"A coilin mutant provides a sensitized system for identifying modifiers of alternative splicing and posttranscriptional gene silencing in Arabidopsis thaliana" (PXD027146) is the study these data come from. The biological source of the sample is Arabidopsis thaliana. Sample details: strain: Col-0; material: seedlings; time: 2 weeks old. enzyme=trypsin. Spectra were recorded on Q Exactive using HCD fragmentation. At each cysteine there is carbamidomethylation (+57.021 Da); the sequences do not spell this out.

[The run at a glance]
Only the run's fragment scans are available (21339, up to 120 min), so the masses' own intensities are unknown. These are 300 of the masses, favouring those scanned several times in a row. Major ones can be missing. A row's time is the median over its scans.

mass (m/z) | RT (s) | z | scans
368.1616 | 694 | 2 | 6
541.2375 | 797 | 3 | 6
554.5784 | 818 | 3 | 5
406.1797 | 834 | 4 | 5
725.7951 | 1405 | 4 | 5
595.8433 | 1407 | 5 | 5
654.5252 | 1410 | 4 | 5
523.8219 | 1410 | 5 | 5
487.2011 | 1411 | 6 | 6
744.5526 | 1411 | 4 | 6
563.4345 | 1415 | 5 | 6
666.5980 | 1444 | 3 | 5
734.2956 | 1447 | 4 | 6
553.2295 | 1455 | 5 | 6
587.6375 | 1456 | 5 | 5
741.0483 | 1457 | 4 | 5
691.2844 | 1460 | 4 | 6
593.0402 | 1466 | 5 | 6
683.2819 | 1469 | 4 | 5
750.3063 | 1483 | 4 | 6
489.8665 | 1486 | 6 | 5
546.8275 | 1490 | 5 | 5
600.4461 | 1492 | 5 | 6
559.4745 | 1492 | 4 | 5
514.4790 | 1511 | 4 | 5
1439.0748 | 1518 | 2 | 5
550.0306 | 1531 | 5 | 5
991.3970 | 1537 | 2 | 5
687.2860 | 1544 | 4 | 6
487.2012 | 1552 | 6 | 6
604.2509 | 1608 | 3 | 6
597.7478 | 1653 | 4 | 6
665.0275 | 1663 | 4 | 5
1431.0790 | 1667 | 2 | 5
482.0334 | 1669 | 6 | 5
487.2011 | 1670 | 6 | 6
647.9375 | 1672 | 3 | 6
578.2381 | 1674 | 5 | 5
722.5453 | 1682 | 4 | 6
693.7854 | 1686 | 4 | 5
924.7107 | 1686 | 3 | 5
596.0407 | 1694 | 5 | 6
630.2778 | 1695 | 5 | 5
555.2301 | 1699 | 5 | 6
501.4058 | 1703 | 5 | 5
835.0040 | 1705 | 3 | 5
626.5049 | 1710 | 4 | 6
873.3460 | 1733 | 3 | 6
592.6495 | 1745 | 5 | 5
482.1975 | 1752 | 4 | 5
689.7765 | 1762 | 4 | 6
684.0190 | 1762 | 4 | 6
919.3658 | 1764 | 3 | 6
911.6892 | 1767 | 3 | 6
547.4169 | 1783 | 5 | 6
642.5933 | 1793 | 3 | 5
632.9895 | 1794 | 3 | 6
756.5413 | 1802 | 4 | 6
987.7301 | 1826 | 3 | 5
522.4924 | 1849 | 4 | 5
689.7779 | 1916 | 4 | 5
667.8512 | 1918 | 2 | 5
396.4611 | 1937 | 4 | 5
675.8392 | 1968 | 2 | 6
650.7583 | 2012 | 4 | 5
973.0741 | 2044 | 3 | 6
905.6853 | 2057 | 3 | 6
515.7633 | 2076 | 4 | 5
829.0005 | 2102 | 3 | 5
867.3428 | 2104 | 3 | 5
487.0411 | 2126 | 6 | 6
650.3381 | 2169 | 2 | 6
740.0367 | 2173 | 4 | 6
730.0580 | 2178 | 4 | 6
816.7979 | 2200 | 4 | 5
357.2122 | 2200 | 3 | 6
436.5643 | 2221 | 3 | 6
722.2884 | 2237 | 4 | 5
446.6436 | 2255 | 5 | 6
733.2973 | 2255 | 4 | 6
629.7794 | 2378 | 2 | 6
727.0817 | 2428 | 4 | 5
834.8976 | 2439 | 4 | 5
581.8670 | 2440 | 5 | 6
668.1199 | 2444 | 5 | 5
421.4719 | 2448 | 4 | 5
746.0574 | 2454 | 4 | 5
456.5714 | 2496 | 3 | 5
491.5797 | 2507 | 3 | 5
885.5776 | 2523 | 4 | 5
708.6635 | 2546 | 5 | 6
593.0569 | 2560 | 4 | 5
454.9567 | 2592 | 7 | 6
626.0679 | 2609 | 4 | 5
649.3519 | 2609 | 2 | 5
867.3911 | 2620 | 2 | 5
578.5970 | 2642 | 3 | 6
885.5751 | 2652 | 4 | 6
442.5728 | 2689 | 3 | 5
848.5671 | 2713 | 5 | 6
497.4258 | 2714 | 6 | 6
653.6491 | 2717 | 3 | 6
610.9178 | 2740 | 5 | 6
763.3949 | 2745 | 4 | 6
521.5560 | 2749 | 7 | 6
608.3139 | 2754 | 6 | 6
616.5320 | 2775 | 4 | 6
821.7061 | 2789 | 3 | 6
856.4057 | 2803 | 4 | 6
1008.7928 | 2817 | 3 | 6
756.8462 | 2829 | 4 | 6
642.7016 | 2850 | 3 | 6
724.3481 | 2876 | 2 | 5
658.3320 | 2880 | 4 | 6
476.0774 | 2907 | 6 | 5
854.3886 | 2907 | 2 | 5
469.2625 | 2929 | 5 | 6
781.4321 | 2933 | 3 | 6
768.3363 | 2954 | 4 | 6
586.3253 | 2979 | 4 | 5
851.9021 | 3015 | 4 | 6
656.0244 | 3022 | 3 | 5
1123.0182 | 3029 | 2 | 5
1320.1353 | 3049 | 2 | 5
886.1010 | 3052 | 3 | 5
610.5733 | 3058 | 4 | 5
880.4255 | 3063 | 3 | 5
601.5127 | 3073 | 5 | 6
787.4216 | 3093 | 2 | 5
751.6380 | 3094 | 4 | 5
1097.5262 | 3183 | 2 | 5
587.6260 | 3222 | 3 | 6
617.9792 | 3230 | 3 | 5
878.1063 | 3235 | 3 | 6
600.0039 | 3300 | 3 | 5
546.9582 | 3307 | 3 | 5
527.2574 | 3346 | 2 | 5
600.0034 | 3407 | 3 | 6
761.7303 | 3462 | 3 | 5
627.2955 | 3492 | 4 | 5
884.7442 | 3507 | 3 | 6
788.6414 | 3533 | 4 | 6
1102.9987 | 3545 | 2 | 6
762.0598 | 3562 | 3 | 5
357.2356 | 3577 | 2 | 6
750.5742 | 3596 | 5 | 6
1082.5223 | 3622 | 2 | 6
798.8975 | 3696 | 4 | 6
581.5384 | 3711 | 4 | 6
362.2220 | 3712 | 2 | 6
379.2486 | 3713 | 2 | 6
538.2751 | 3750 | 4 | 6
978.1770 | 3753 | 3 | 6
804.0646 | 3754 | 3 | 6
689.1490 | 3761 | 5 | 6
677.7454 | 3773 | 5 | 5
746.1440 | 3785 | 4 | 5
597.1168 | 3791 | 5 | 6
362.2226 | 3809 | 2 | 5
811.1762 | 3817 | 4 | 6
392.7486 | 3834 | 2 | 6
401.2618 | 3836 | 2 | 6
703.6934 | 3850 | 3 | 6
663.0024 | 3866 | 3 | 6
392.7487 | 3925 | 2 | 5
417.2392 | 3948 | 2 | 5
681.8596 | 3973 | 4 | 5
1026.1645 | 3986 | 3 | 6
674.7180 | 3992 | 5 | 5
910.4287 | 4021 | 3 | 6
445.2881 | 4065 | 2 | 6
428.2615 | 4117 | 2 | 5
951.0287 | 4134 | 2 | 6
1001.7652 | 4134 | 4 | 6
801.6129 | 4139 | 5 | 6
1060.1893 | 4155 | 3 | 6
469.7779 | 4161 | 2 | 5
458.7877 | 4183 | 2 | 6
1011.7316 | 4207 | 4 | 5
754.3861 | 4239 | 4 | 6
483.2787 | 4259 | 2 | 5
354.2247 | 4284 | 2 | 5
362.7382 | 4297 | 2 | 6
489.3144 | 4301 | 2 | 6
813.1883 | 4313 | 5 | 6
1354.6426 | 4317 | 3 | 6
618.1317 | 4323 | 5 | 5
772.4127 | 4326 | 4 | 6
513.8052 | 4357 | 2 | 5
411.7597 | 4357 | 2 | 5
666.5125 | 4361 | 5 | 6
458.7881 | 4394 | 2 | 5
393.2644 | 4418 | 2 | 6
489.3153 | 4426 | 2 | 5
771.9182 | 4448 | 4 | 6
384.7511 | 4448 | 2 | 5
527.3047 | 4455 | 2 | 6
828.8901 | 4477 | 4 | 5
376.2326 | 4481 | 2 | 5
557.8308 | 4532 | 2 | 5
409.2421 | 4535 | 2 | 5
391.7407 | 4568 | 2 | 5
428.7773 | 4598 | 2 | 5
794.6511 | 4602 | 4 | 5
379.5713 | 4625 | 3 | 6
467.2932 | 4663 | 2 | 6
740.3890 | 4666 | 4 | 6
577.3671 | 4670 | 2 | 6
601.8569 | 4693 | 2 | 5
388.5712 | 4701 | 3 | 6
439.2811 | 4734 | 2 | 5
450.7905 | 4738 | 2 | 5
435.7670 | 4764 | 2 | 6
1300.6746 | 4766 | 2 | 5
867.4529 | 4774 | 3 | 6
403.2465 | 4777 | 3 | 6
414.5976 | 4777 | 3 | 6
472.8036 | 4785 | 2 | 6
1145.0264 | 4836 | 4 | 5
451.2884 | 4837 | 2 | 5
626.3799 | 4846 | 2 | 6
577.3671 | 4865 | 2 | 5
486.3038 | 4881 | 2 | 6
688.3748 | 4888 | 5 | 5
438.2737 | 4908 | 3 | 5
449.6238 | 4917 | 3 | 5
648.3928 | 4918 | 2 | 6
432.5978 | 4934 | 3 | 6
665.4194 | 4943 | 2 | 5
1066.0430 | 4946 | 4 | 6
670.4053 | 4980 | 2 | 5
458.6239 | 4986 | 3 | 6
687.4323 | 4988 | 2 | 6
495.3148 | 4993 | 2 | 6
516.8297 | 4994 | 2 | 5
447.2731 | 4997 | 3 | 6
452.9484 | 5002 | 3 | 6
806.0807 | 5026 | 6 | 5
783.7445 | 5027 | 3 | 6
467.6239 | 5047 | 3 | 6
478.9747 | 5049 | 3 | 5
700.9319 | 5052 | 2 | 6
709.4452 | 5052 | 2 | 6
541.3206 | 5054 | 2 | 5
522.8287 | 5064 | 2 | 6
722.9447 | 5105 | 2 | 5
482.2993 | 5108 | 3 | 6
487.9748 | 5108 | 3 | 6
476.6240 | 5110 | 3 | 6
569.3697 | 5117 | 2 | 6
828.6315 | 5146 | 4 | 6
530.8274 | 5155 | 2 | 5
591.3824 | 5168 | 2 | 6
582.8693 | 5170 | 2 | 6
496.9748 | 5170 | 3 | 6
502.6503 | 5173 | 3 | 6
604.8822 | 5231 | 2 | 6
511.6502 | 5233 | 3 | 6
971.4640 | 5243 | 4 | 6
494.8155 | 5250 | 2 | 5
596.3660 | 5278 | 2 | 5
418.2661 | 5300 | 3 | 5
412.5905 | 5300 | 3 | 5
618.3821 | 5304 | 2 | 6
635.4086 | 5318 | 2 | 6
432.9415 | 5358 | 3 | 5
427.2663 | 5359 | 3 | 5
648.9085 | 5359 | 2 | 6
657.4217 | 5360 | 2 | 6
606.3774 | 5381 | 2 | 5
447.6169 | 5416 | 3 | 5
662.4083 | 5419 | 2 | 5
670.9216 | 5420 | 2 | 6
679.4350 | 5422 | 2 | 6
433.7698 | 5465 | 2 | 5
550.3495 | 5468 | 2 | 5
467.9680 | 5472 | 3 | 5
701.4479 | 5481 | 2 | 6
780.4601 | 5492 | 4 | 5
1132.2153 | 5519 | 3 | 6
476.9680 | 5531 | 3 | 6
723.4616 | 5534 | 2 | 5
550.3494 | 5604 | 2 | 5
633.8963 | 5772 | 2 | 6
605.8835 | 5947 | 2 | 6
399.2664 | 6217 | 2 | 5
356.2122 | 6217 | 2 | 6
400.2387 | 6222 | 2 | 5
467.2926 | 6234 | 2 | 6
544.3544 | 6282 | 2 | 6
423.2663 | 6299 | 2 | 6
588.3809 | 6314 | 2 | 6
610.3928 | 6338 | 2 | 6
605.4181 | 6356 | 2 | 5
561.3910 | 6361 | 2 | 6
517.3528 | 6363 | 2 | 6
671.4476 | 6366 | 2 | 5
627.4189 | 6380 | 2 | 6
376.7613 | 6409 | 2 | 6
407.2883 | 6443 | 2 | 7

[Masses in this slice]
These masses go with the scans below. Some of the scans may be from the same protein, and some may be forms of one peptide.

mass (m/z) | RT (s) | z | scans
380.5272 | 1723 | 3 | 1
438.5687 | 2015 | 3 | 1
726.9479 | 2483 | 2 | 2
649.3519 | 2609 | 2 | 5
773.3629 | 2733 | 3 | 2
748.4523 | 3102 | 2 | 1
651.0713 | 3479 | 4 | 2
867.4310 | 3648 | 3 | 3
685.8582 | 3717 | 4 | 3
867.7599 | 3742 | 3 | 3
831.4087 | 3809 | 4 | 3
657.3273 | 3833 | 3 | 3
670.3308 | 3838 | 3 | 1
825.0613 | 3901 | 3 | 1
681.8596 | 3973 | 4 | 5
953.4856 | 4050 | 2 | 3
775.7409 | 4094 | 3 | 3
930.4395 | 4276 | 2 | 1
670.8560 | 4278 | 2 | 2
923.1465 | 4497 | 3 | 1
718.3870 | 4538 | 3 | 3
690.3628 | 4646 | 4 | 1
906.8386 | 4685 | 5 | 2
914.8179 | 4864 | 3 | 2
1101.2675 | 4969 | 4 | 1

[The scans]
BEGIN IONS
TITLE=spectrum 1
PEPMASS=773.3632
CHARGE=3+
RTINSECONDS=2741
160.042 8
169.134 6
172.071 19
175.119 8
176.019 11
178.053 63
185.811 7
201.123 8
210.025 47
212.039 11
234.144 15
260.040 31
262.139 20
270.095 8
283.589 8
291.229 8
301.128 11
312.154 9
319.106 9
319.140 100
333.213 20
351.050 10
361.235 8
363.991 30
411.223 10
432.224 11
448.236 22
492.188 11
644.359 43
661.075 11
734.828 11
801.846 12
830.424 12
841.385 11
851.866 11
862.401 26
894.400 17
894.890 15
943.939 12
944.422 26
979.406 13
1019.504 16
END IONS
ID: NGFLVADM[Oxidation]SSNFCSKPVDVSK, 0.90
Protein: Phosphoserine aminotransferase 1, chloroplastic (PSAT1, Q96255)
Ions assigned:
b3: 319.140
y6: 644.359
y16-CH4SO++: 862.401
y4: 448.236
y3: 333.213
b2: 172.071
y16++: 894.400
y2: 234.144
y17++: 943.939
b3-H2O: 301.128
b4: 432.224
PVDV internal: 411.223
PVD internal: 312.154

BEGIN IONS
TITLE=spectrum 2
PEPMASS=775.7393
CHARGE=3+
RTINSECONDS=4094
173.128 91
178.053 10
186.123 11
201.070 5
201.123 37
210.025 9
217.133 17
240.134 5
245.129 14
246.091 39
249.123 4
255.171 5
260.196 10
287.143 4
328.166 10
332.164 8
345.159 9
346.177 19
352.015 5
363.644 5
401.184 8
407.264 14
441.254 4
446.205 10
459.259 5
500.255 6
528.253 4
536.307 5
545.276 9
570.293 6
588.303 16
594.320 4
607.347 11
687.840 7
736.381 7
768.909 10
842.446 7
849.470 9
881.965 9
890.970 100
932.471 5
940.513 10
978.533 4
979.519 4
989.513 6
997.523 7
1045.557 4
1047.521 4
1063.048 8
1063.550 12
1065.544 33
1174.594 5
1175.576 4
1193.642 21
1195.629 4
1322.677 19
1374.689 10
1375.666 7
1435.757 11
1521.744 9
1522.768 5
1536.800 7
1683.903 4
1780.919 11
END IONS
ID: SLMNVPFTLEKSELEAEFIK, 0.99
Protein: Phosphoserine aminotransferase 1, chloroplastic (PSAT1, Q96255) (or a close relative)
Ions assigned:
y15++: 890.970
a2: 173.128
MN internal: 246.091
b2: 201.123
y9: 1065.544
y10: 1193.642
PFT internal: 346.177
y11: 1322.677
PF-CO internal: 217.133
PFTLE internal: 588.303
y3: 407.264
PF internal: 245.129
y18++ isotope: 1063.550
y15: 1780.919
y12: 1435.757
y5: 607.347
y2: 260.196
b4: 446.205
y16++: 940.513
y13++: 768.909
PFT-H2O internal: 328.166
y15-H2O++: 881.965
MNV internal: 345.159
y7: 849.470
b5: 545.276
b3: 332.164
y18++: 1063.048
y6: 736.381
y13: 1536.800
y14++: 842.446
y17++: 997.523
PFTL internal: 459.259
y4: 536.307
y14: 1683.903
y9-H2O: 1047.521
b5-NH3: 528.253
FT internal: 249.123

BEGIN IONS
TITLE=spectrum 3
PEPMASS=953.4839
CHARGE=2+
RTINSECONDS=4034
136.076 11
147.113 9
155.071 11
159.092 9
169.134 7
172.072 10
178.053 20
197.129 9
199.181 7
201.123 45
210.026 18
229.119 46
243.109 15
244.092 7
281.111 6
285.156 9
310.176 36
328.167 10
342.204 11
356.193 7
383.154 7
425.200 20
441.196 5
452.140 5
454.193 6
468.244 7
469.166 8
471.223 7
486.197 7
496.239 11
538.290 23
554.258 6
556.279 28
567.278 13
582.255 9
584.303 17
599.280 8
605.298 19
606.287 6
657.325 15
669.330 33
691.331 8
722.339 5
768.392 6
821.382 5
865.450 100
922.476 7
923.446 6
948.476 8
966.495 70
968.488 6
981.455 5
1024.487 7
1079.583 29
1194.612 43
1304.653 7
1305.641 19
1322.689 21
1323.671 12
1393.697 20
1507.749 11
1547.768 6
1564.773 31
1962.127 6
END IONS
ID: DLIGNAQDITPVMLDYK, 0.99
Protein: Phosphoserine aminotransferase 1, chloroplastic (PSAT1, Q96255)
Ions assigned:
y7: 865.450
y8: 966.495
b2: 229.119
a2: 201.123
y10: 1194.612
y2: 310.176
y5: 669.330
y14: 1564.773
y9: 1079.583
PVMLD internal: 556.279
y4: 538.290
y11: 1322.689
y3: 425.200
y12: 1393.697
y11-NH3: 1305.641
b6: 584.303
GNA internal: 243.109
b6-NH3: 567.278
b5-NH3: 496.239
b3: 342.204
Imm-Y: 136.076
y13: 1507.749
PVM internal: 328.167
GN internal: 172.072
PV internal: 197.129
IGN internal: 285.156
y1: 147.113
y8-H2O: 948.476
PV-CO internal: 169.134
IGNA internal: 356.193
b9-H2O: 922.476
b10-NH3: 1024.487
QD internal: 244.092
y11-H2O: 1304.653
b9-NH3: 923.446
y14-NH3: 1547.768
y6: 768.392

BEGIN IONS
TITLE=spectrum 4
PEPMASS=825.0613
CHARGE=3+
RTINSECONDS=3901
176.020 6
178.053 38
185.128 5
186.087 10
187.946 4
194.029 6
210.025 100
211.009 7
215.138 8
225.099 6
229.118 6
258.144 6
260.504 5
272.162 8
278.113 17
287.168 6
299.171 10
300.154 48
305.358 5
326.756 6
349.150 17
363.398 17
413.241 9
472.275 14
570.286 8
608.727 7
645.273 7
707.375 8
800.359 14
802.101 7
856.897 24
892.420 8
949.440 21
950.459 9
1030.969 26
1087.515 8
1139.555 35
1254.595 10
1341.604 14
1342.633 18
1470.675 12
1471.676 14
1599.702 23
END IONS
ID: ADLLYNAIEESN[Deamidated]GFFRCPVEK, 0.99
Protein: Phosphoserine aminotransferase 1, chloroplastic (PSAT1, Q96255)
Ions assigned:
b3: 300.154
y9: 1139.555
y17++: 1030.969
y14++: 856.897
y13: 1599.702
y16++: 949.440
YN internal: 278.113
YNA internal: 349.150
y13++: 800.359
y11: 1341.604
y12 isotope: 1471.676
y4: 472.275
y12: 1470.675
NAI internal: 299.171
y10: 1254.595
NA internal: 186.087
b4: 413.241
y9++: 570.286
y15++: 892.420
y18++: 1087.515
a3: 272.162
y2-H2O: 258.144
DL internal: 229.118
AI internal: 185.128

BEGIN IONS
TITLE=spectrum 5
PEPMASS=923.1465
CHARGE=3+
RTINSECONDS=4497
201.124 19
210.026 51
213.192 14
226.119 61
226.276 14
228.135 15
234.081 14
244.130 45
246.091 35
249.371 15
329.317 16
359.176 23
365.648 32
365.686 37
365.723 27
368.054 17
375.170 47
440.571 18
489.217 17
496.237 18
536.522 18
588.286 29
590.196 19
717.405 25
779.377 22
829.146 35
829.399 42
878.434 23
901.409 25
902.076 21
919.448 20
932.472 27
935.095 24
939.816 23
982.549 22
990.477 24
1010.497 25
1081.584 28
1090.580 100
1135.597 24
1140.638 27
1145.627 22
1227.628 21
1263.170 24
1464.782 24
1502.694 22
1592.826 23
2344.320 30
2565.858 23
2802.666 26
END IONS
ID: [Carbamyl]-SLMNVPFTLEKSELEAEFIKEAAK, 0.40
Protein: Phosphoserine aminotransferase 1, chloroplastic (PSAT1, Q96255) (or a close relative), if the peptide is right
Ions assigned:
y19++: 1090.580
b2-H2O: 226.119
b3: 375.170
b2: 244.130
b5: 588.286
y19-H2O++: 1081.584
y10: 1135.597
y13: 1464.782
LMN internal: 359.176
y14: 1592.826
b13-NH3: 1502.694
y2-NH3: 201.124
b4: 489.217

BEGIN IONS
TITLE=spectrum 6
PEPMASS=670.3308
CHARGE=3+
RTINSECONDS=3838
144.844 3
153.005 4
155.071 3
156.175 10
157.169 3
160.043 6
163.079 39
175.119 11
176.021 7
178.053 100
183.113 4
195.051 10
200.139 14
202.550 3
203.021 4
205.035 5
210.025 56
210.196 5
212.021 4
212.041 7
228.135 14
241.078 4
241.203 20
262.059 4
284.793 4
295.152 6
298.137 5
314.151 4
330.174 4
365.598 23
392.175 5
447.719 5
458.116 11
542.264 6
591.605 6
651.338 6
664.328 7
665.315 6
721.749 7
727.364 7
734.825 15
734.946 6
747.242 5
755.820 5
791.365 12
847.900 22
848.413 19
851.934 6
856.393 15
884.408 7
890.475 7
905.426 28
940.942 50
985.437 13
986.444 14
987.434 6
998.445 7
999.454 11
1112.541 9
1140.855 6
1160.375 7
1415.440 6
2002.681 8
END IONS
ID: KADLLYNAIEESNGFFR + a sodium ion in place of a proton (+21.982 Da) (site open), 0.90
Protein: Phosphoserine aminotransferase 1, chloroplastic (PSAT1, Q96255)
Ions assigned:
y16++: 940.942
y15++: 905.426
y14++: 847.900
y7: 856.393
y12++: 734.825
b2: 200.139
y13++: 791.365
y1: 175.119
precursor-H2O+++: 664.328
b3-NH3: 298.137
b2-NH3: 183.113

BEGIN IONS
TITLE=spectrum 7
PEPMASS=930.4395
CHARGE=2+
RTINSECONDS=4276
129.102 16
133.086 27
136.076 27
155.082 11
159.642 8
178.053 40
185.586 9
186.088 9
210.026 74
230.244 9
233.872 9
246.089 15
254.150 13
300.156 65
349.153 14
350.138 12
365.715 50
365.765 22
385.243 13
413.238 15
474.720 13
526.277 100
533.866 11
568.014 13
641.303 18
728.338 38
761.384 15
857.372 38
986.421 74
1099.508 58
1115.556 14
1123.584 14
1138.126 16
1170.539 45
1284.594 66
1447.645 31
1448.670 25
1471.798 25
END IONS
Compared with scan 4, the neutral mass is about 613.30 Da lighter. Recurring here: that scan's b3 and b4. Shifted by that mass: that scan's y10 to 641.303 (y5 here), y12 to 857.372 (y7 here), y13 to 986.421 (y8 here).
ID: ADLLYNAIEESN[Deamidated]GFFR, 0.99
Protein: Phosphoserine aminotransferase 1, chloroplastic (PSAT1, Q96255)
Ions assigned:
y4: 526.277
y8: 986.421
y11: 1284.594
b3: 300.156
y9: 1099.508
y10: 1170.539
y6: 728.338
y7: 857.372
y12: 1447.645
Imm-Y: 136.076
y5: 641.303
b7: 761.384
b4: 413.238
YNA internal: 349.153
a4: 385.243
NA internal: 186.088

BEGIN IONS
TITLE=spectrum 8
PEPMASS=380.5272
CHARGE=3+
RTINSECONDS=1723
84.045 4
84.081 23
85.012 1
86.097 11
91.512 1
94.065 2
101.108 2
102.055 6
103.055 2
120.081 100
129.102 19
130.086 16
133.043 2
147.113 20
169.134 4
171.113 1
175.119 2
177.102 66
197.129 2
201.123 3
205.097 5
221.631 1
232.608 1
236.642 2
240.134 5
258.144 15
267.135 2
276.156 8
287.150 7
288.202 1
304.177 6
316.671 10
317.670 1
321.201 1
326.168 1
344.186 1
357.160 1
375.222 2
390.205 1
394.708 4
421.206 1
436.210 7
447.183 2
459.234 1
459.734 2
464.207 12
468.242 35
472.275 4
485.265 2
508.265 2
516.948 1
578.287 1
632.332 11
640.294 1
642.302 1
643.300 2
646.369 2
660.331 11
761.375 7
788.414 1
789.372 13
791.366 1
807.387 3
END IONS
ID: GFFRCPVEK, 0.99
Protein: Phosphoserine aminotransferase 1, chloroplastic (PSAT1, Q96255) (or a close relative)
Ions assigned:
Imm-F: 120.081
a2: 177.102
y7++: 468.242
Imm-K-NH3: 84.081
y1: 147.113
y1-H2O: 129.102
y1-NH3: 130.086
y2-H2O: 258.144
FRC internal: 464.207
y2: 276.156
Imm-E: 102.055
FR internal: 304.177
b2: 205.097
y4: 472.275
y6++: 394.708
PV-CO internal: 169.134
Imm-E-H2O: 84.045
y3: 375.222
y7-NH3++: 459.734
PV internal: 197.129
y4++: 236.642
Imm-C(cam): 133.043
b4: 508.265
Imm-K: 101.108
y7-H2O++: 459.234
y6: 788.414
CPV internal: 357.160

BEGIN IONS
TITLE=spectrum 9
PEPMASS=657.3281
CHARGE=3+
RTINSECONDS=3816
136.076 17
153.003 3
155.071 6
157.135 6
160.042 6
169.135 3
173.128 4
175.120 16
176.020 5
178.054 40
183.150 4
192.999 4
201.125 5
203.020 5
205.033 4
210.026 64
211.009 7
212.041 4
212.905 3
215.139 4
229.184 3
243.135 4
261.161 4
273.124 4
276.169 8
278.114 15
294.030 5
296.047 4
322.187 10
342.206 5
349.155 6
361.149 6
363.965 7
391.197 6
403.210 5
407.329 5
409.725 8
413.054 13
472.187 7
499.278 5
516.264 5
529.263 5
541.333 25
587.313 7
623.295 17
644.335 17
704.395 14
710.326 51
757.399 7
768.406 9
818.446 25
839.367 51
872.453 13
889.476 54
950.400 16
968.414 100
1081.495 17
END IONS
ID: KADLLYNAIEESN[Ammonia-loss]GFFR, 0.70
Protein: Phosphoserine aminotransferase 1, chloroplastic (PSAT1, Q96255), if the peptide is right
Ions assigned:
y8: 968.414
b8: 889.476
y6: 710.326
y7: 839.367
b7: 818.446
b5: 541.333
Imm-Y: 136.076
y5: 623.295
y9: 1081.495
y8-H2O: 950.400
y1: 175.120
YN internal: 278.114
b6: 704.395
b8-NH3: 872.453
y2: 322.187
b7++: 409.725
LYN internal: 391.197
IE-CO internal: 215.139
IE internal: 243.135

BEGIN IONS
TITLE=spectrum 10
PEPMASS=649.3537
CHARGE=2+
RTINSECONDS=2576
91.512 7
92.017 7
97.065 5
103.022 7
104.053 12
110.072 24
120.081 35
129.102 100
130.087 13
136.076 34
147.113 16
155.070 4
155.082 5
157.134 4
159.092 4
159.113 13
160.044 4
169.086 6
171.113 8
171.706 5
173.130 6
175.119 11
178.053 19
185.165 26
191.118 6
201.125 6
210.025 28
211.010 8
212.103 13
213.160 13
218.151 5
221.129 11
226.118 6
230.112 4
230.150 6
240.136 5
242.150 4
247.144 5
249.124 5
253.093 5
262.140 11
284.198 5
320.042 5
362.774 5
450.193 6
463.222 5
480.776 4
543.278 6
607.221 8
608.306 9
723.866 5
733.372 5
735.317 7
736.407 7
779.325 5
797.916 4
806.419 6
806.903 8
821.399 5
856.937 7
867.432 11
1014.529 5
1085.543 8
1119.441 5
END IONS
ID: LVAFMKDFQAK, 0.99
Protein: Phosphoserine aminotransferase 1, chloroplastic (PSAT1, Q96255)
Ions assigned:
y1-H2O: 129.102
Imm-F: 120.081
a2: 185.165
y1: 147.113
y1-NH3: 130.087
b2: 213.160
Imm-M: 104.053
y5: 608.306
y9: 1085.543
y6: 736.407
y9++: 543.278
y2-NH3: 201.125
y2: 218.151
b3: 284.198

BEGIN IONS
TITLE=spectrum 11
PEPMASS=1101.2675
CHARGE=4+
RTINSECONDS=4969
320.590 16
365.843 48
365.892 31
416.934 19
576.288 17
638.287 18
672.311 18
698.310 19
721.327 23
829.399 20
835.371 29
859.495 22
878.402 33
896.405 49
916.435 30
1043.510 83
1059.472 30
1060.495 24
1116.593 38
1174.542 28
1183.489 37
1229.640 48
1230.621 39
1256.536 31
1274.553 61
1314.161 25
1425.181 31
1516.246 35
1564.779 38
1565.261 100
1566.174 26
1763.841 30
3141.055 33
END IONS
ID: IHDENSSLYNTPPCFGIYMCGLVFEDLLEQGGLKEVEK, 0.60
Protein: Phosphoserine aminotransferase 1, chloroplastic (PSAT1, Q96255), if the peptide is right
Ions assigned:
y27+++: 1043.510
b11: 1274.553
b8: 896.405
y27++: 1564.779
y10: 1116.593
y26++: 1516.246
b8-H2O: 878.402
b11-H2O: 1256.536
b9: 1059.472
y23++: 1314.161
y8: 859.495

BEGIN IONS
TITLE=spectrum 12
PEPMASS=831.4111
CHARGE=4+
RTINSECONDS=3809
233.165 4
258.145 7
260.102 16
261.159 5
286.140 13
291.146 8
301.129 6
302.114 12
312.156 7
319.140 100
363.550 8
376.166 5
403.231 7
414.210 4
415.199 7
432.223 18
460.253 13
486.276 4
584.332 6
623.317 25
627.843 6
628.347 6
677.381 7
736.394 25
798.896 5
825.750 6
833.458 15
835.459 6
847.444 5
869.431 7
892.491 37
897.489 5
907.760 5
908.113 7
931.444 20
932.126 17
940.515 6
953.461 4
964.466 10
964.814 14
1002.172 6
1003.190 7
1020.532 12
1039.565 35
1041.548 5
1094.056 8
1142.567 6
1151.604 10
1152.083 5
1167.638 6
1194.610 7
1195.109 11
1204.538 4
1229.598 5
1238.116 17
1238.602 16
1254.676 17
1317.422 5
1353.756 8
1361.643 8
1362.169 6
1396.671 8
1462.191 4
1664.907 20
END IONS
Against scan 1, the neutral mass is about 1004.55 Da heavier. Recurring here: scan 1's b3 and b4. Moved by the same mass, divided by the ion's charge: scan 1's y16++ to 1396.671 (y26++ here).
ID: NGFLVADMSSNFCSKPVDVSKFGVIYGGAQK, 0.99
Protein: Phosphoserine aminotransferase 1, chloroplastic (PSAT1, Q96255)
Ions assigned:
b3: 319.140
y9: 892.491
y10: 1039.565
y6: 623.317
y7: 736.394
y26+++: 931.444
y16: 1664.907
b4: 432.223
y12: 1254.676
y23++: 1238.116
y5: 460.253
VAD internal: 286.140
b3-NH3: 302.114
y19++: 1020.532
y22++ isotope: 1195.109
y27+++: 964.466
y13: 1353.756
y26++: 1396.671
y20++: 1094.056
a3: 291.146
y6++: 312.156
y13++: 677.381
y24+++: 869.431
y22++: 1194.610
y2-NH3: 258.145
b4-NH3: 415.199
y4: 403.231
y12++ isotope: 628.347
y11: 1167.638
y12++: 627.843
y23+++: 825.750
y8: 835.459
y18++: 940.515
y28+++: 1002.172
b3-H2O: 301.129
y11++: 584.332
y21-NH3++: 1142.567
y25+++: 907.760
FL internal: 261.159
y23-NH3++: 1229.598
CSK internal: 376.166
FL-CO internal: 233.165
b4-H2O: 414.210

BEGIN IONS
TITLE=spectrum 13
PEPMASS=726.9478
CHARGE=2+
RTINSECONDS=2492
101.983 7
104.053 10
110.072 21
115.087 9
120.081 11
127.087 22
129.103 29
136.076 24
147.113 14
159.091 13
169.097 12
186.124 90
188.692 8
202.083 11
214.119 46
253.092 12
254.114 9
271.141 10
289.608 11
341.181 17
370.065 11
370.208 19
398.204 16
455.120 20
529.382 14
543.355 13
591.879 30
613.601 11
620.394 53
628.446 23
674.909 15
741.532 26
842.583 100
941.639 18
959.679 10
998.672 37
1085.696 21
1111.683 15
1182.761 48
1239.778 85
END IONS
ID: NVGPSGVTIVIIRK, 0.99
Protein: Phosphoserine aminotransferase 1, chloroplastic (PSAT1, Q96255) (or a close relative)
Ions assigned:
y7: 842.583
a2: 186.124
y12: 1239.778
y12++: 620.394
y11: 1182.761
b2: 214.119
y9: 998.672
y11++: 591.879
y1-H2O: 129.103
y6: 741.532
y5: 628.446
y10: 1085.696
y8: 941.639
VGPS internal: 341.181
y4: 529.382
y1: 147.113
y10++: 543.355
b3: 271.141
b3-NH3: 254.114

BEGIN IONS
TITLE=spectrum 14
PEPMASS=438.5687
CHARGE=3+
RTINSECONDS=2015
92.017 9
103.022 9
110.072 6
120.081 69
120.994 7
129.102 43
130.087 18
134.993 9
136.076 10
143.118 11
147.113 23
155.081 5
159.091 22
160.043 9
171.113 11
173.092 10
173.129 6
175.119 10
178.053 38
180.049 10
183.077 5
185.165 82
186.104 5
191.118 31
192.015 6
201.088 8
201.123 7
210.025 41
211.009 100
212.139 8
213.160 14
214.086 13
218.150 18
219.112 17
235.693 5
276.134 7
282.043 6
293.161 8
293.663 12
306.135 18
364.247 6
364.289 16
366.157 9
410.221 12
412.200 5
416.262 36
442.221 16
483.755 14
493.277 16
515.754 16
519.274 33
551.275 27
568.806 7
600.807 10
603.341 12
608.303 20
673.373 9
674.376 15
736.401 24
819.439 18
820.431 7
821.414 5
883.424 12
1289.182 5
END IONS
Against scan 10, the neutral mass is about 15.99 Da heavier. The peaks in common include scan 10's b2, y1, y2, y5 and y6. Moved by the same mass, divided by the ion's charge: that scan's y9++ to 551.275.
ID: LVAFM[Oxidation]KDFQAK, 0.99
Protein: Phosphoserine aminotransferase 1, chloroplastic (PSAT1, Q96255)
Ions assigned:
a2: 185.165
Imm-F: 120.081
y1-H2O: 129.102
y9-CH4SO++: 519.274
y9++: 551.275
y6: 736.401
y1: 147.113
y5: 608.303
y1-NH3: 130.087
y2: 218.150
y7-CH4SO: 819.439
y4: 493.277
y7++: 442.221
y8++: 515.754
b2: 213.160
y8-CH4SO++: 483.755
y7-CH4SO++: 410.221
y10++: 600.807
y10-CH4SO++: 568.806
y2-NH3: 201.123

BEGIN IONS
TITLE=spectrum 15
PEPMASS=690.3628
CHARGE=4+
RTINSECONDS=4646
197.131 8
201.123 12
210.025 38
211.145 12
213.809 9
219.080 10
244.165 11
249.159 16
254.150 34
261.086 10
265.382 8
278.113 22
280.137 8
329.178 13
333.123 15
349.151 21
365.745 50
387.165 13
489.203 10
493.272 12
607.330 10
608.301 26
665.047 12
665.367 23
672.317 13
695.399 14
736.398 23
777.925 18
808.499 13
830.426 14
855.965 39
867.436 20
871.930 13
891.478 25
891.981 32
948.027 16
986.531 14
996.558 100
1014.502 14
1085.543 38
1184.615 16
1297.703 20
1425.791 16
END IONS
Compared with scan 14, this peptide measures about 1444.74 Da heavier. The peaks in common include that scan's y4, y5 and y6.
ID: ASIYNAM[Oxidation]PLAGVEKLVAFMKDFQAK, 0.99
Protein: Phosphoserine aminotransferase 1, chloroplastic (PSAT1, Q96255)
Ions assigned:
y18++: 996.558
y15++: 855.965
y9: 1085.543
b3-H2O: 254.150
y16++ isotope: 891.981
y5: 608.301
y16++: 891.478
y6: 736.398
YN internal: 278.113
YNA internal: 349.151
y11: 1297.703
y7: 867.436
y13++: 777.925
y12: 1425.791
y17++: 948.027
y10: 1184.615
NAM[Oxidation] internal: 333.123
y8: 1014.502
y3-NH3: 329.178
y2-NH3: 201.123
y4: 493.272
PL internal: 211.145
a3: 244.165
AM[Oxidation] internal: 219.080

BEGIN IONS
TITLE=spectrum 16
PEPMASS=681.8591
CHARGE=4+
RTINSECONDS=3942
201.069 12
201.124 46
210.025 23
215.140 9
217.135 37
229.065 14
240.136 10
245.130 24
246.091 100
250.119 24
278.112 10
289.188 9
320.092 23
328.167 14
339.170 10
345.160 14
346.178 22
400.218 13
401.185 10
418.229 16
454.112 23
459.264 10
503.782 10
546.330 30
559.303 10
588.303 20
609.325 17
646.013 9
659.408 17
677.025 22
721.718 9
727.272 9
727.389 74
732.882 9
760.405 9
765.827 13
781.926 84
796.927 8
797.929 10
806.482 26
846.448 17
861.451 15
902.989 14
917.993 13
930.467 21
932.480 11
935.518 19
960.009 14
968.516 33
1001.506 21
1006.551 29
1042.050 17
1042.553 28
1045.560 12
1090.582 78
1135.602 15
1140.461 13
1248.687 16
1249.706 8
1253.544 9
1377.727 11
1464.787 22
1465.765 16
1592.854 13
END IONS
Relative to scan 2, the neutral mass is about 399.21 Da heavier. Recurring here: scan 2's b2. Shifted by that mass: that scan's y2 to 659.408 (y6 here), y3 to 806.482 (y7 here), y4 to 935.518 (y8 here), y5 to 1006.551 (y9 here), y6 to 1135.602 (y10 here).
ID: SLMNVPFTLEKSELEAEFIKEAAK, 0.99
Protein: Phosphoserine aminotransferase 1, chloroplastic (PSAT1, Q96255) (or a close relative)
Ions assigned:
MN internal: 246.091
y19++: 1090.582
y19+++: 727.389
b2: 201.124
LM-CO internal: 217.135
y17++: 968.516
y5: 546.330
y9: 1006.551
y18++ isotope: 1042.553
y7: 806.482
LM internal: 245.130
PFT internal: 346.178
PFTLE internal: 588.303
y8: 935.518
y18++: 1042.050
y6: 659.408
y4: 418.229
y11: 1248.687
y10: 1135.602
y15++: 861.451
y17-NH3++: 960.009
MNV internal: 345.160
PFT-H2O internal: 328.167
y4-H2O: 400.218
y14: 1592.854
y16++: 917.993
y12: 1377.727
y9++: 503.782
y8-H2O++: 459.264
y10-H2O++: 559.303
y20+++: 760.405
y3: 289.188
y13++: 732.882
TL internal: 215.140
y17+++: 646.013
y14++: 796.927

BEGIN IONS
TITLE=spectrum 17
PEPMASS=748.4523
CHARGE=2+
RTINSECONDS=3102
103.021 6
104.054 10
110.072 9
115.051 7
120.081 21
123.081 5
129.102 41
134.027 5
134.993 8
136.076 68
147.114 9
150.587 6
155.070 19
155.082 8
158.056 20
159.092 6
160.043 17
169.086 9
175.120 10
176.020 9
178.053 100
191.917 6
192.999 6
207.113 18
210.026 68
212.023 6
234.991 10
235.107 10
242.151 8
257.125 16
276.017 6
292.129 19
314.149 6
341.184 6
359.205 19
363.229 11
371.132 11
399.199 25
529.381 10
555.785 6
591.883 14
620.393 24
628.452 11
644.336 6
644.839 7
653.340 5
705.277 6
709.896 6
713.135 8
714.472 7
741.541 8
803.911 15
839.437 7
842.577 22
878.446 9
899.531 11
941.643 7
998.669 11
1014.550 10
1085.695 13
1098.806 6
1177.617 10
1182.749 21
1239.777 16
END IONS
Against scan 13, this peptide measures about 43.01 Da heavier. Recurring here: that scan's y7, y8, y9, y10, y11, y11++, y12 and y12++. Shifted by that mass: scan 13's b2 to 257.125, b3 to 314.149.
ID: [Carbamyl]-NVGPSGVTIVIIRK, 0.85
Protein: Phosphoserine aminotransferase 1, chloroplastic (PSAT1, Q96255) (or a close relative)
Ions assigned:
y1-H2O: 129.102
y12++: 620.393
y7: 842.577
y11: 1182.749
b1: 158.056
y12: 1239.777
b2: 257.125
y11++: 591.883
y10: 1085.695
y9: 998.669
y5: 628.452
y4: 529.381
y1: 147.114
y6: 741.541
y8: 941.643
b3: 314.149
VGPS internal: 341.184

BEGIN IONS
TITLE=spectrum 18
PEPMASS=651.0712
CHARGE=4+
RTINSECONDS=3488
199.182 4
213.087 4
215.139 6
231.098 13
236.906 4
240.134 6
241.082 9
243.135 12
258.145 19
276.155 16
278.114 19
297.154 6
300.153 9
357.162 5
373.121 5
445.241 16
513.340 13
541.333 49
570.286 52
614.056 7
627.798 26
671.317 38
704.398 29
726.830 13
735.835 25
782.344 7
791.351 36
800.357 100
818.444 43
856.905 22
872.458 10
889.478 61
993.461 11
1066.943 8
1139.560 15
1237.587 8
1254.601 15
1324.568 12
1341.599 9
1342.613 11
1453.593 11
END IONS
Against scan 4, this peptide measures about 128.09 Da heavier. The peaks in common include scan 4's y9, y9++, y10, y13++ and y14++. Moved by the same mass: that scan's b4 to 541.333 (b5 here).
ID: KADLLYNAIEESN[Deamidated]GFFRCPVEK, 0.90
Protein: Phosphoserine aminotransferase 1, chloroplastic (PSAT1, Q96255)
Ions assigned:
y13++: 800.357
b8: 889.478
y9++: 570.286
b5: 541.333
b7: 818.444
y11++: 671.317
y13-H2O++: 791.351
b6: 704.398
y10++: 627.798
y12++: 735.835
y14++: 856.905
YN internal: 278.114
y2-H2O: 258.145
b8++: 445.241
y2: 276.155
y9: 1139.560
y10: 1254.601
a5: 513.340
y12-H2O++: 726.830
IE internal: 243.135
b8-NH3: 872.458
ADL internal: 300.153
b3-H2O: 297.154
IE-CO internal: 215.139

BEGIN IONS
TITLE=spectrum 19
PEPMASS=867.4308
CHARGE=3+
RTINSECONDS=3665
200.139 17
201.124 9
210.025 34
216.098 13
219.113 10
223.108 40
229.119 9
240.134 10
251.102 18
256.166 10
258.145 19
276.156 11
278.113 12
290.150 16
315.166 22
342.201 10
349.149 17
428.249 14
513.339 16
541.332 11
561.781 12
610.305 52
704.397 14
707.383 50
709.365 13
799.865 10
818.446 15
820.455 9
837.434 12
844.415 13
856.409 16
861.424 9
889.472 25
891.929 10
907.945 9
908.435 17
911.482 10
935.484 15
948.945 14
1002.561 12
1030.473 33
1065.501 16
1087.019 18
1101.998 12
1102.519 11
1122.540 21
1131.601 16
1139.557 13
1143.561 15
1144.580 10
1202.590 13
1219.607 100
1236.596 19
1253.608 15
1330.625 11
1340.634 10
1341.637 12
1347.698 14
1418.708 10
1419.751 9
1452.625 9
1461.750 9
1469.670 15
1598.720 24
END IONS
Relative to scan 18, this peptide measures about 0.99 Da lighter. Recurring here: that scan's b5, b6, b7, b8, y2 and y9. Moved by the same mass, divided by the ion's charge: that scan's y10 to 1253.608, y13++ to 799.865, y14++ to 856.409.
ID: KADLLYNAIEESNGFFRCPVEK, 0.99
Protein: Phosphoserine aminotransferase 1, chloroplastic (PSAT1, Q96255)
Ions assigned:
y17++: 1030.473
b8: 889.472
y13: 1598.720
b3: 315.166
y9-NH3: 1122.540
y2-H2O: 258.145
y21++: 1236.596
y18++: 1087.019
b2: 200.139
YNA internal: 349.149
y14++: 856.409
y8-NH3: 1065.501
a5: 513.339
b10: 1131.601
y10: 1253.608
y7: 935.484
y12: 1469.670
y19++: 1143.561
b7: 818.446
b6: 704.397
y16++: 948.945
b4: 428.249
b12: 1347.698
y9: 1139.557
y9-NH3++: 561.781
y11 isotope: 1341.637
YN internal: 278.113
b9: 1002.561
b5: 541.332
y2: 276.156
y11: 1340.634
y13++: 799.865
DLL internal: 342.201
y15++: 891.929
precursor-H2O+++: 861.424
DL-CO internal: 201.124
DL internal: 229.119

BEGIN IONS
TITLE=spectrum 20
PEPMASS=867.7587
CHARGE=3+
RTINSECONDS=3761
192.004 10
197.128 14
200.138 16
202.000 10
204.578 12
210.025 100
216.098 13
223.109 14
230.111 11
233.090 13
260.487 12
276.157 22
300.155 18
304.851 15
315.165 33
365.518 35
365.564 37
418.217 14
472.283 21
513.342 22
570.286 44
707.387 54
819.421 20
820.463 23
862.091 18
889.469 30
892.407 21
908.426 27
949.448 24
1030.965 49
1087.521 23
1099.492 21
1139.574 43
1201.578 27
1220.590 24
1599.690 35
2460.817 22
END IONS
The same neutral mass as scan 18, in a different charge state, but 5 min later. Shared peaks include that scan's b8, y2, y9 and y9++.
ID: KADLLYNAIEESN[Deamidated]GFFRCPVEK, 0.98
Protein: Phosphoserine aminotransferase 1, chloroplastic (PSAT1, Q96255)
Ions assigned:
y17++: 1030.965
y9++: 570.286
y9: 1139.574
y13: 1599.690
b3: 315.165
b8: 889.469
y20++: 1201.578
y16++: 949.448
y18++: 1087.521
y2: 276.157
y4: 472.283
y15++: 892.407
precursor-NH3+++: 862.091
ADL internal: 300.155
b2: 200.138
PV internal: 197.128

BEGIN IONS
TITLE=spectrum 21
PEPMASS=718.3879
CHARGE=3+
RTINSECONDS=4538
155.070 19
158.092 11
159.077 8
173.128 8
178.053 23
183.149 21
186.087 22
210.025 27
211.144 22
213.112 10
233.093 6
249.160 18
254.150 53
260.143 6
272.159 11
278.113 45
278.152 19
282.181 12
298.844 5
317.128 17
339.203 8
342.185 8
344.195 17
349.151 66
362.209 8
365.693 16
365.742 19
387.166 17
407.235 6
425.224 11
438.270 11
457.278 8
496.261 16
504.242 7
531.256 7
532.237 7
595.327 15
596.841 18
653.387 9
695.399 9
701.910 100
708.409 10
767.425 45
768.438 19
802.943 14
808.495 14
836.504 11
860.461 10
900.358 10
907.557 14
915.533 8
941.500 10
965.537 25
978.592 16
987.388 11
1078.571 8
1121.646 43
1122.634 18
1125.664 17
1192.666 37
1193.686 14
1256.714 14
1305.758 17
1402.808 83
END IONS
ID: ASIYNAMPLAGVEKLVAFMK, 0.99
Protein: Phosphoserine aminotransferase 1, chloroplastic (PSAT1, Q96255) (or a close relative)
Ions assigned:
y13++: 701.910
y13: 1402.808
YNA internal: 349.151
b3-H2O: 254.150
YN internal: 278.113
y14++: 767.425
y10: 1121.646
y11: 1192.666
y8: 965.537
NA internal: 186.087
PL internal: 211.144
PL-CO internal: 183.149
y2: 278.152
y11++: 596.841
y12: 1305.758
NAM internal: 317.128
y4: 496.261
y5: 595.327
y15++: 802.943
PLA internal: 282.181
NA-CO internal: 158.092
b3: 272.159
y3: 425.224
PLAGV internal: 438.270
y7: 836.504
y3++: 213.112
y6: 708.409
y17++: 941.500
y12++: 653.387
PLAG internal: 339.203
MPL internal: 342.185
b2: 159.077
b5-NH3: 532.237
b5-H2O: 531.256
y2-H2O: 260.143

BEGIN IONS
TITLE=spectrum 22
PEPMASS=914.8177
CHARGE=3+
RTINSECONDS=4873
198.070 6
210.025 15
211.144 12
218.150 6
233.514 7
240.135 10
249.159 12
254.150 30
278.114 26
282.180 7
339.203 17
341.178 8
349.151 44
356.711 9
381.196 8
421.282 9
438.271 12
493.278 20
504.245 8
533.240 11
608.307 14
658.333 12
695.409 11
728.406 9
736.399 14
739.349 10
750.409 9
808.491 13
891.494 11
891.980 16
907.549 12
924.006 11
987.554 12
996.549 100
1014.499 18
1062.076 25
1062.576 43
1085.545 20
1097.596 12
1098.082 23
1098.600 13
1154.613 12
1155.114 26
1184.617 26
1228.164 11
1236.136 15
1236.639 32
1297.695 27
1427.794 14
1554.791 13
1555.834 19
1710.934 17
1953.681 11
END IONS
Relative to scan 15, this peptide measures about 15.99 Da lighter. The peaks in common include that scan's y5, y6, y8, y9, y10, y11, y16++ and y18++.
ID: ASIYNAMPLAGVEKLVAFMKDFQAK, 0.99
Protein: Phosphoserine aminotransferase 1, chloroplastic (PSAT1, Q96255)
Ions assigned:
y18++: 996.549
YNA internal: 349.151
y19++ isotope: 1062.576
y22++ isotope: 1236.639
b3-H2O: 254.150
y11: 1297.695
y10: 1184.617
y21++ isotope: 1155.114
YN internal: 278.114
y19++: 1062.076
y9: 1085.545
y4: 493.278
y8: 1014.499
y15: 1710.934
PLAG internal: 339.203
y22++: 1236.136
y6: 736.399
y5: 608.307
y18-H2O++: 987.554
PLAGV internal: 438.271
PL internal: 211.144
y20++: 1097.596
y21++: 1154.613
y16++: 891.494
PLA internal: 282.180
y2: 218.150

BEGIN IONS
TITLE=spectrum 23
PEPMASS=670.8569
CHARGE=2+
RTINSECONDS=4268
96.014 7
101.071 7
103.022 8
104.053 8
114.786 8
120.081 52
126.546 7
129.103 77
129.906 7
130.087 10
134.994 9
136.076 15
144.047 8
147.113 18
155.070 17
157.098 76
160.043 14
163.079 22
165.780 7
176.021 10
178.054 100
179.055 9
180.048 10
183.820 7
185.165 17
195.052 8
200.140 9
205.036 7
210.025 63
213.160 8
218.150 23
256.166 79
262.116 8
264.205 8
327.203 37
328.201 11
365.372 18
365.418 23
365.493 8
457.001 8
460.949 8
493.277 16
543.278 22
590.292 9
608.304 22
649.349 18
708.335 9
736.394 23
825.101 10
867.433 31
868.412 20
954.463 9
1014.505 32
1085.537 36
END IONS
Compared with scan 10, this peptide measures about 43.01 Da heavier. Shared peaks include that scan's y1, y2, y5, y6, y9 and y9++. Moved by the same mass: that scan's b2 to 256.166, b3 to 327.203.
ID: [Carbamyl]-LVAFMKDFQAK, 0.90
Protein: Phosphoserine aminotransferase 1, chloroplastic (PSAT1, Q96255)
Ions assigned:
b2: 256.166
a1: 129.103
b1: 157.098
Imm-F: 120.081
b3: 327.203
y9: 1085.537
y8: 1014.505
y7: 867.433
y2: 218.150
y6: 736.394
y5: 608.304
y9++: 543.278
y1: 147.113
y4: 493.277
y1-NH3: 130.087
y5-H2O: 590.292
y2-H2O: 200.140
Imm-M: 104.053
Imm-Q: 101.071

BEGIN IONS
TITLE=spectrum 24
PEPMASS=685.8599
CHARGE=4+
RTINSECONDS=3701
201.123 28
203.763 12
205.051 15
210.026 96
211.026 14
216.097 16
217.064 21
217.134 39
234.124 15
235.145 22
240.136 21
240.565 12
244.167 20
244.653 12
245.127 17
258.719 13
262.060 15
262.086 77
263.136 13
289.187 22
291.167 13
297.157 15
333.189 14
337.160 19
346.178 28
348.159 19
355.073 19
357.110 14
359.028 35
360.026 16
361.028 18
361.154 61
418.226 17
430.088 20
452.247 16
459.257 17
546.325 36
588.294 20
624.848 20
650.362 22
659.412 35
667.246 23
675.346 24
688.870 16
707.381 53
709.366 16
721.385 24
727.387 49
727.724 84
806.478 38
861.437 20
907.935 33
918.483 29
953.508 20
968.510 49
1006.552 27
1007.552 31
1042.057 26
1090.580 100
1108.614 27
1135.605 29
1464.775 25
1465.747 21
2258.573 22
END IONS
Against scan 16, this peptide measures about 16.00 Da heavier. Shared peaks include that scan's y7, y9, y10, y15++, y17++, y18++, y19++ and y19+++.
ID: SLM[Oxidation]NVPFTLEKSELEAEFIKEAAK, 0.99
Protein: Phosphoserine aminotransferase 1, chloroplastic (PSAT1, Q96255) (or a close relative)
Ions assigned:
y19++: 1090.580
y19+++ isotope: 727.724
M[Oxidation]NV internal: 361.154
y19+++: 727.387
y17++: 968.510
y7: 806.478
y5: 546.325
y6: 659.412
y9 isotope: 1007.552
y10: 1135.605
y8-NH3: 918.483
b2: 201.123
PFT internal: 346.178
y9: 1006.552
y18++: 1042.057
y13: 1464.775
y3: 289.187
y15++: 861.437
y11++: 624.848
b3: 348.159
y8-H2O++: 459.257
y4: 418.226

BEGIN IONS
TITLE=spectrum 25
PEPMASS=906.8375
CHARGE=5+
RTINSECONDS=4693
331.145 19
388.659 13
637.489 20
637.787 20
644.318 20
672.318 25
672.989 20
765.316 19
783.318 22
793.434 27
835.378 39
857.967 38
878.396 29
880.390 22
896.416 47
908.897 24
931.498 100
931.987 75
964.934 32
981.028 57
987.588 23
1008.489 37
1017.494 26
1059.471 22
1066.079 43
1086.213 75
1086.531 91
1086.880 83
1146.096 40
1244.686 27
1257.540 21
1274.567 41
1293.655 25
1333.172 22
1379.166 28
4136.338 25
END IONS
ID: IHDENSSLYNTPPCFGIYMCGLVFEDLLEQGGLKEVEKK, 0.90
Protein: Phosphoserine aminotransferase 1, chloroplastic (PSAT1, Q96255)
Ions assigned:
y16++: 931.498
y28+++: 1086.213
y17++: 981.028
b8: 896.416
y19++: 1066.079
b11: 1274.567
y20++: 1146.096
y15++: 857.967
b17-NH3++: 964.934
b8-H2O: 878.396
y11: 1244.686
y14++: 793.434
PPCFGI internal: 672.318
y9: 987.588
b9: 1059.471
b7: 783.318
b11-NH3: 1257.540
b11++: 637.787
b7-H2O: 765.316
CGL internal: 331.145

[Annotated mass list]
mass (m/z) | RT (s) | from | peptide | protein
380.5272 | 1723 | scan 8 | GFFRCPVEK | PSAT1 (or a close relative)
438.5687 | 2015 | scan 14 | LVAFM[Oxidation]KDFQAK | PSAT1
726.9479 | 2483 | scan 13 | NVGPSGVTIVIIRK | PSAT1 (or a close relative)
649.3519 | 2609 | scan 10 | LVAFMKDFQAK | PSAT1
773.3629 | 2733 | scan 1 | NGFLVADM[Oxidation]SSNFCSKPVDVSK | PSAT1
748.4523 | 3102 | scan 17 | [Carbamyl]-NVGPSGVTIVIIRK | PSAT1 (or a close relative)
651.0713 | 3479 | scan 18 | KADLLYNAIEESN[Deamidated]GFFRCPVEK | PSAT1
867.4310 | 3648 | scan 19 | KADLLYNAIEESNGFFRCPVEK | PSAT1
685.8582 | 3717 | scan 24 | SLM[Oxidation]NVPFTLEKSELEAEFIKEAAK | PSAT1 (or a close relative)
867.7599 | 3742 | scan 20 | KADLLYNAIEESN[Deamidated]GFFRCPVEK | PSAT1
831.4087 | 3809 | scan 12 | NGFLVADMSSNFCSKPVDVSKFGVIYGGAQK | PSAT1
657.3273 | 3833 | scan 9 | KADLLYNAIEESN[Ammonia-loss]GFFR (uncertain) | PSAT1, if the peptide is right
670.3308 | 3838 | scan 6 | KADLLYNAIEESNGFFR with a sodium ion in place of a proton (+21.982 Da); the site is not settled | PSAT1
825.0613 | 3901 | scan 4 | ADLLYNAIEESN[Deamidated]GFFRCPVEK | PSAT1
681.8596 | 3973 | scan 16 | SLMNVPFTLEKSELEAEFIKEAAK | PSAT1 (or a close relative)
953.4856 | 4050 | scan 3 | DLIGNAQDITPVMLDYK | PSAT1
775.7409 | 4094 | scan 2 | SLMNVPFTLEKSELEAEFIK | PSAT1 (or a close relative)
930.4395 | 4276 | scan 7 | ADLLYNAIEESN[Deamidated]GFFR | PSAT1
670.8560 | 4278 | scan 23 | [Carbamyl]-LVAFMKDFQAK | PSAT1
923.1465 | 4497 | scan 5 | [Carbamyl]-SLMNVPFTLEKSELEAEFIKEAAK (only a guess) | PSAT1 (or a close relative), if the peptide is right
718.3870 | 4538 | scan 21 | ASIYNAMPLAGVEKLVAFMK | PSAT1 (or a close relative)
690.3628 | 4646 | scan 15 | ASIYNAM[Oxidation]PLAGVEKLVAFMKDFQAK | PSAT1
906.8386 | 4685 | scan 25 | IHDENSSLYNTPPCFGIYMCGLVFEDLLEQGGLKEVEKK | PSAT1
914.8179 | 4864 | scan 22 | ASIYNAMPLAGVEKLVAFMKDFQAK | PSAT1
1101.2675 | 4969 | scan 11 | IHDENSSLYNTPPCFGIYMCGLVFEDLLEQGGLKEVEK (uncertain) | PSAT1, if the peptide is right

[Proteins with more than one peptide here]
- Scans 1, 2, 3, 4, 6, 7, 8, 10, 12, 13, 14, 15, 16, 17, 18, 19, 20, 21, 22, 23, 24 and 25: 15 peptides of Phosphoserine aminotransferase 1, chloroplastic (PSAT1, Q96255). These scans cover residues 235-335, 339-360, 364-387 and 404-428 of its 430 residues. 5 of the peptides could also come from a close relative. Scans 5, 9 and 11 may belong here too.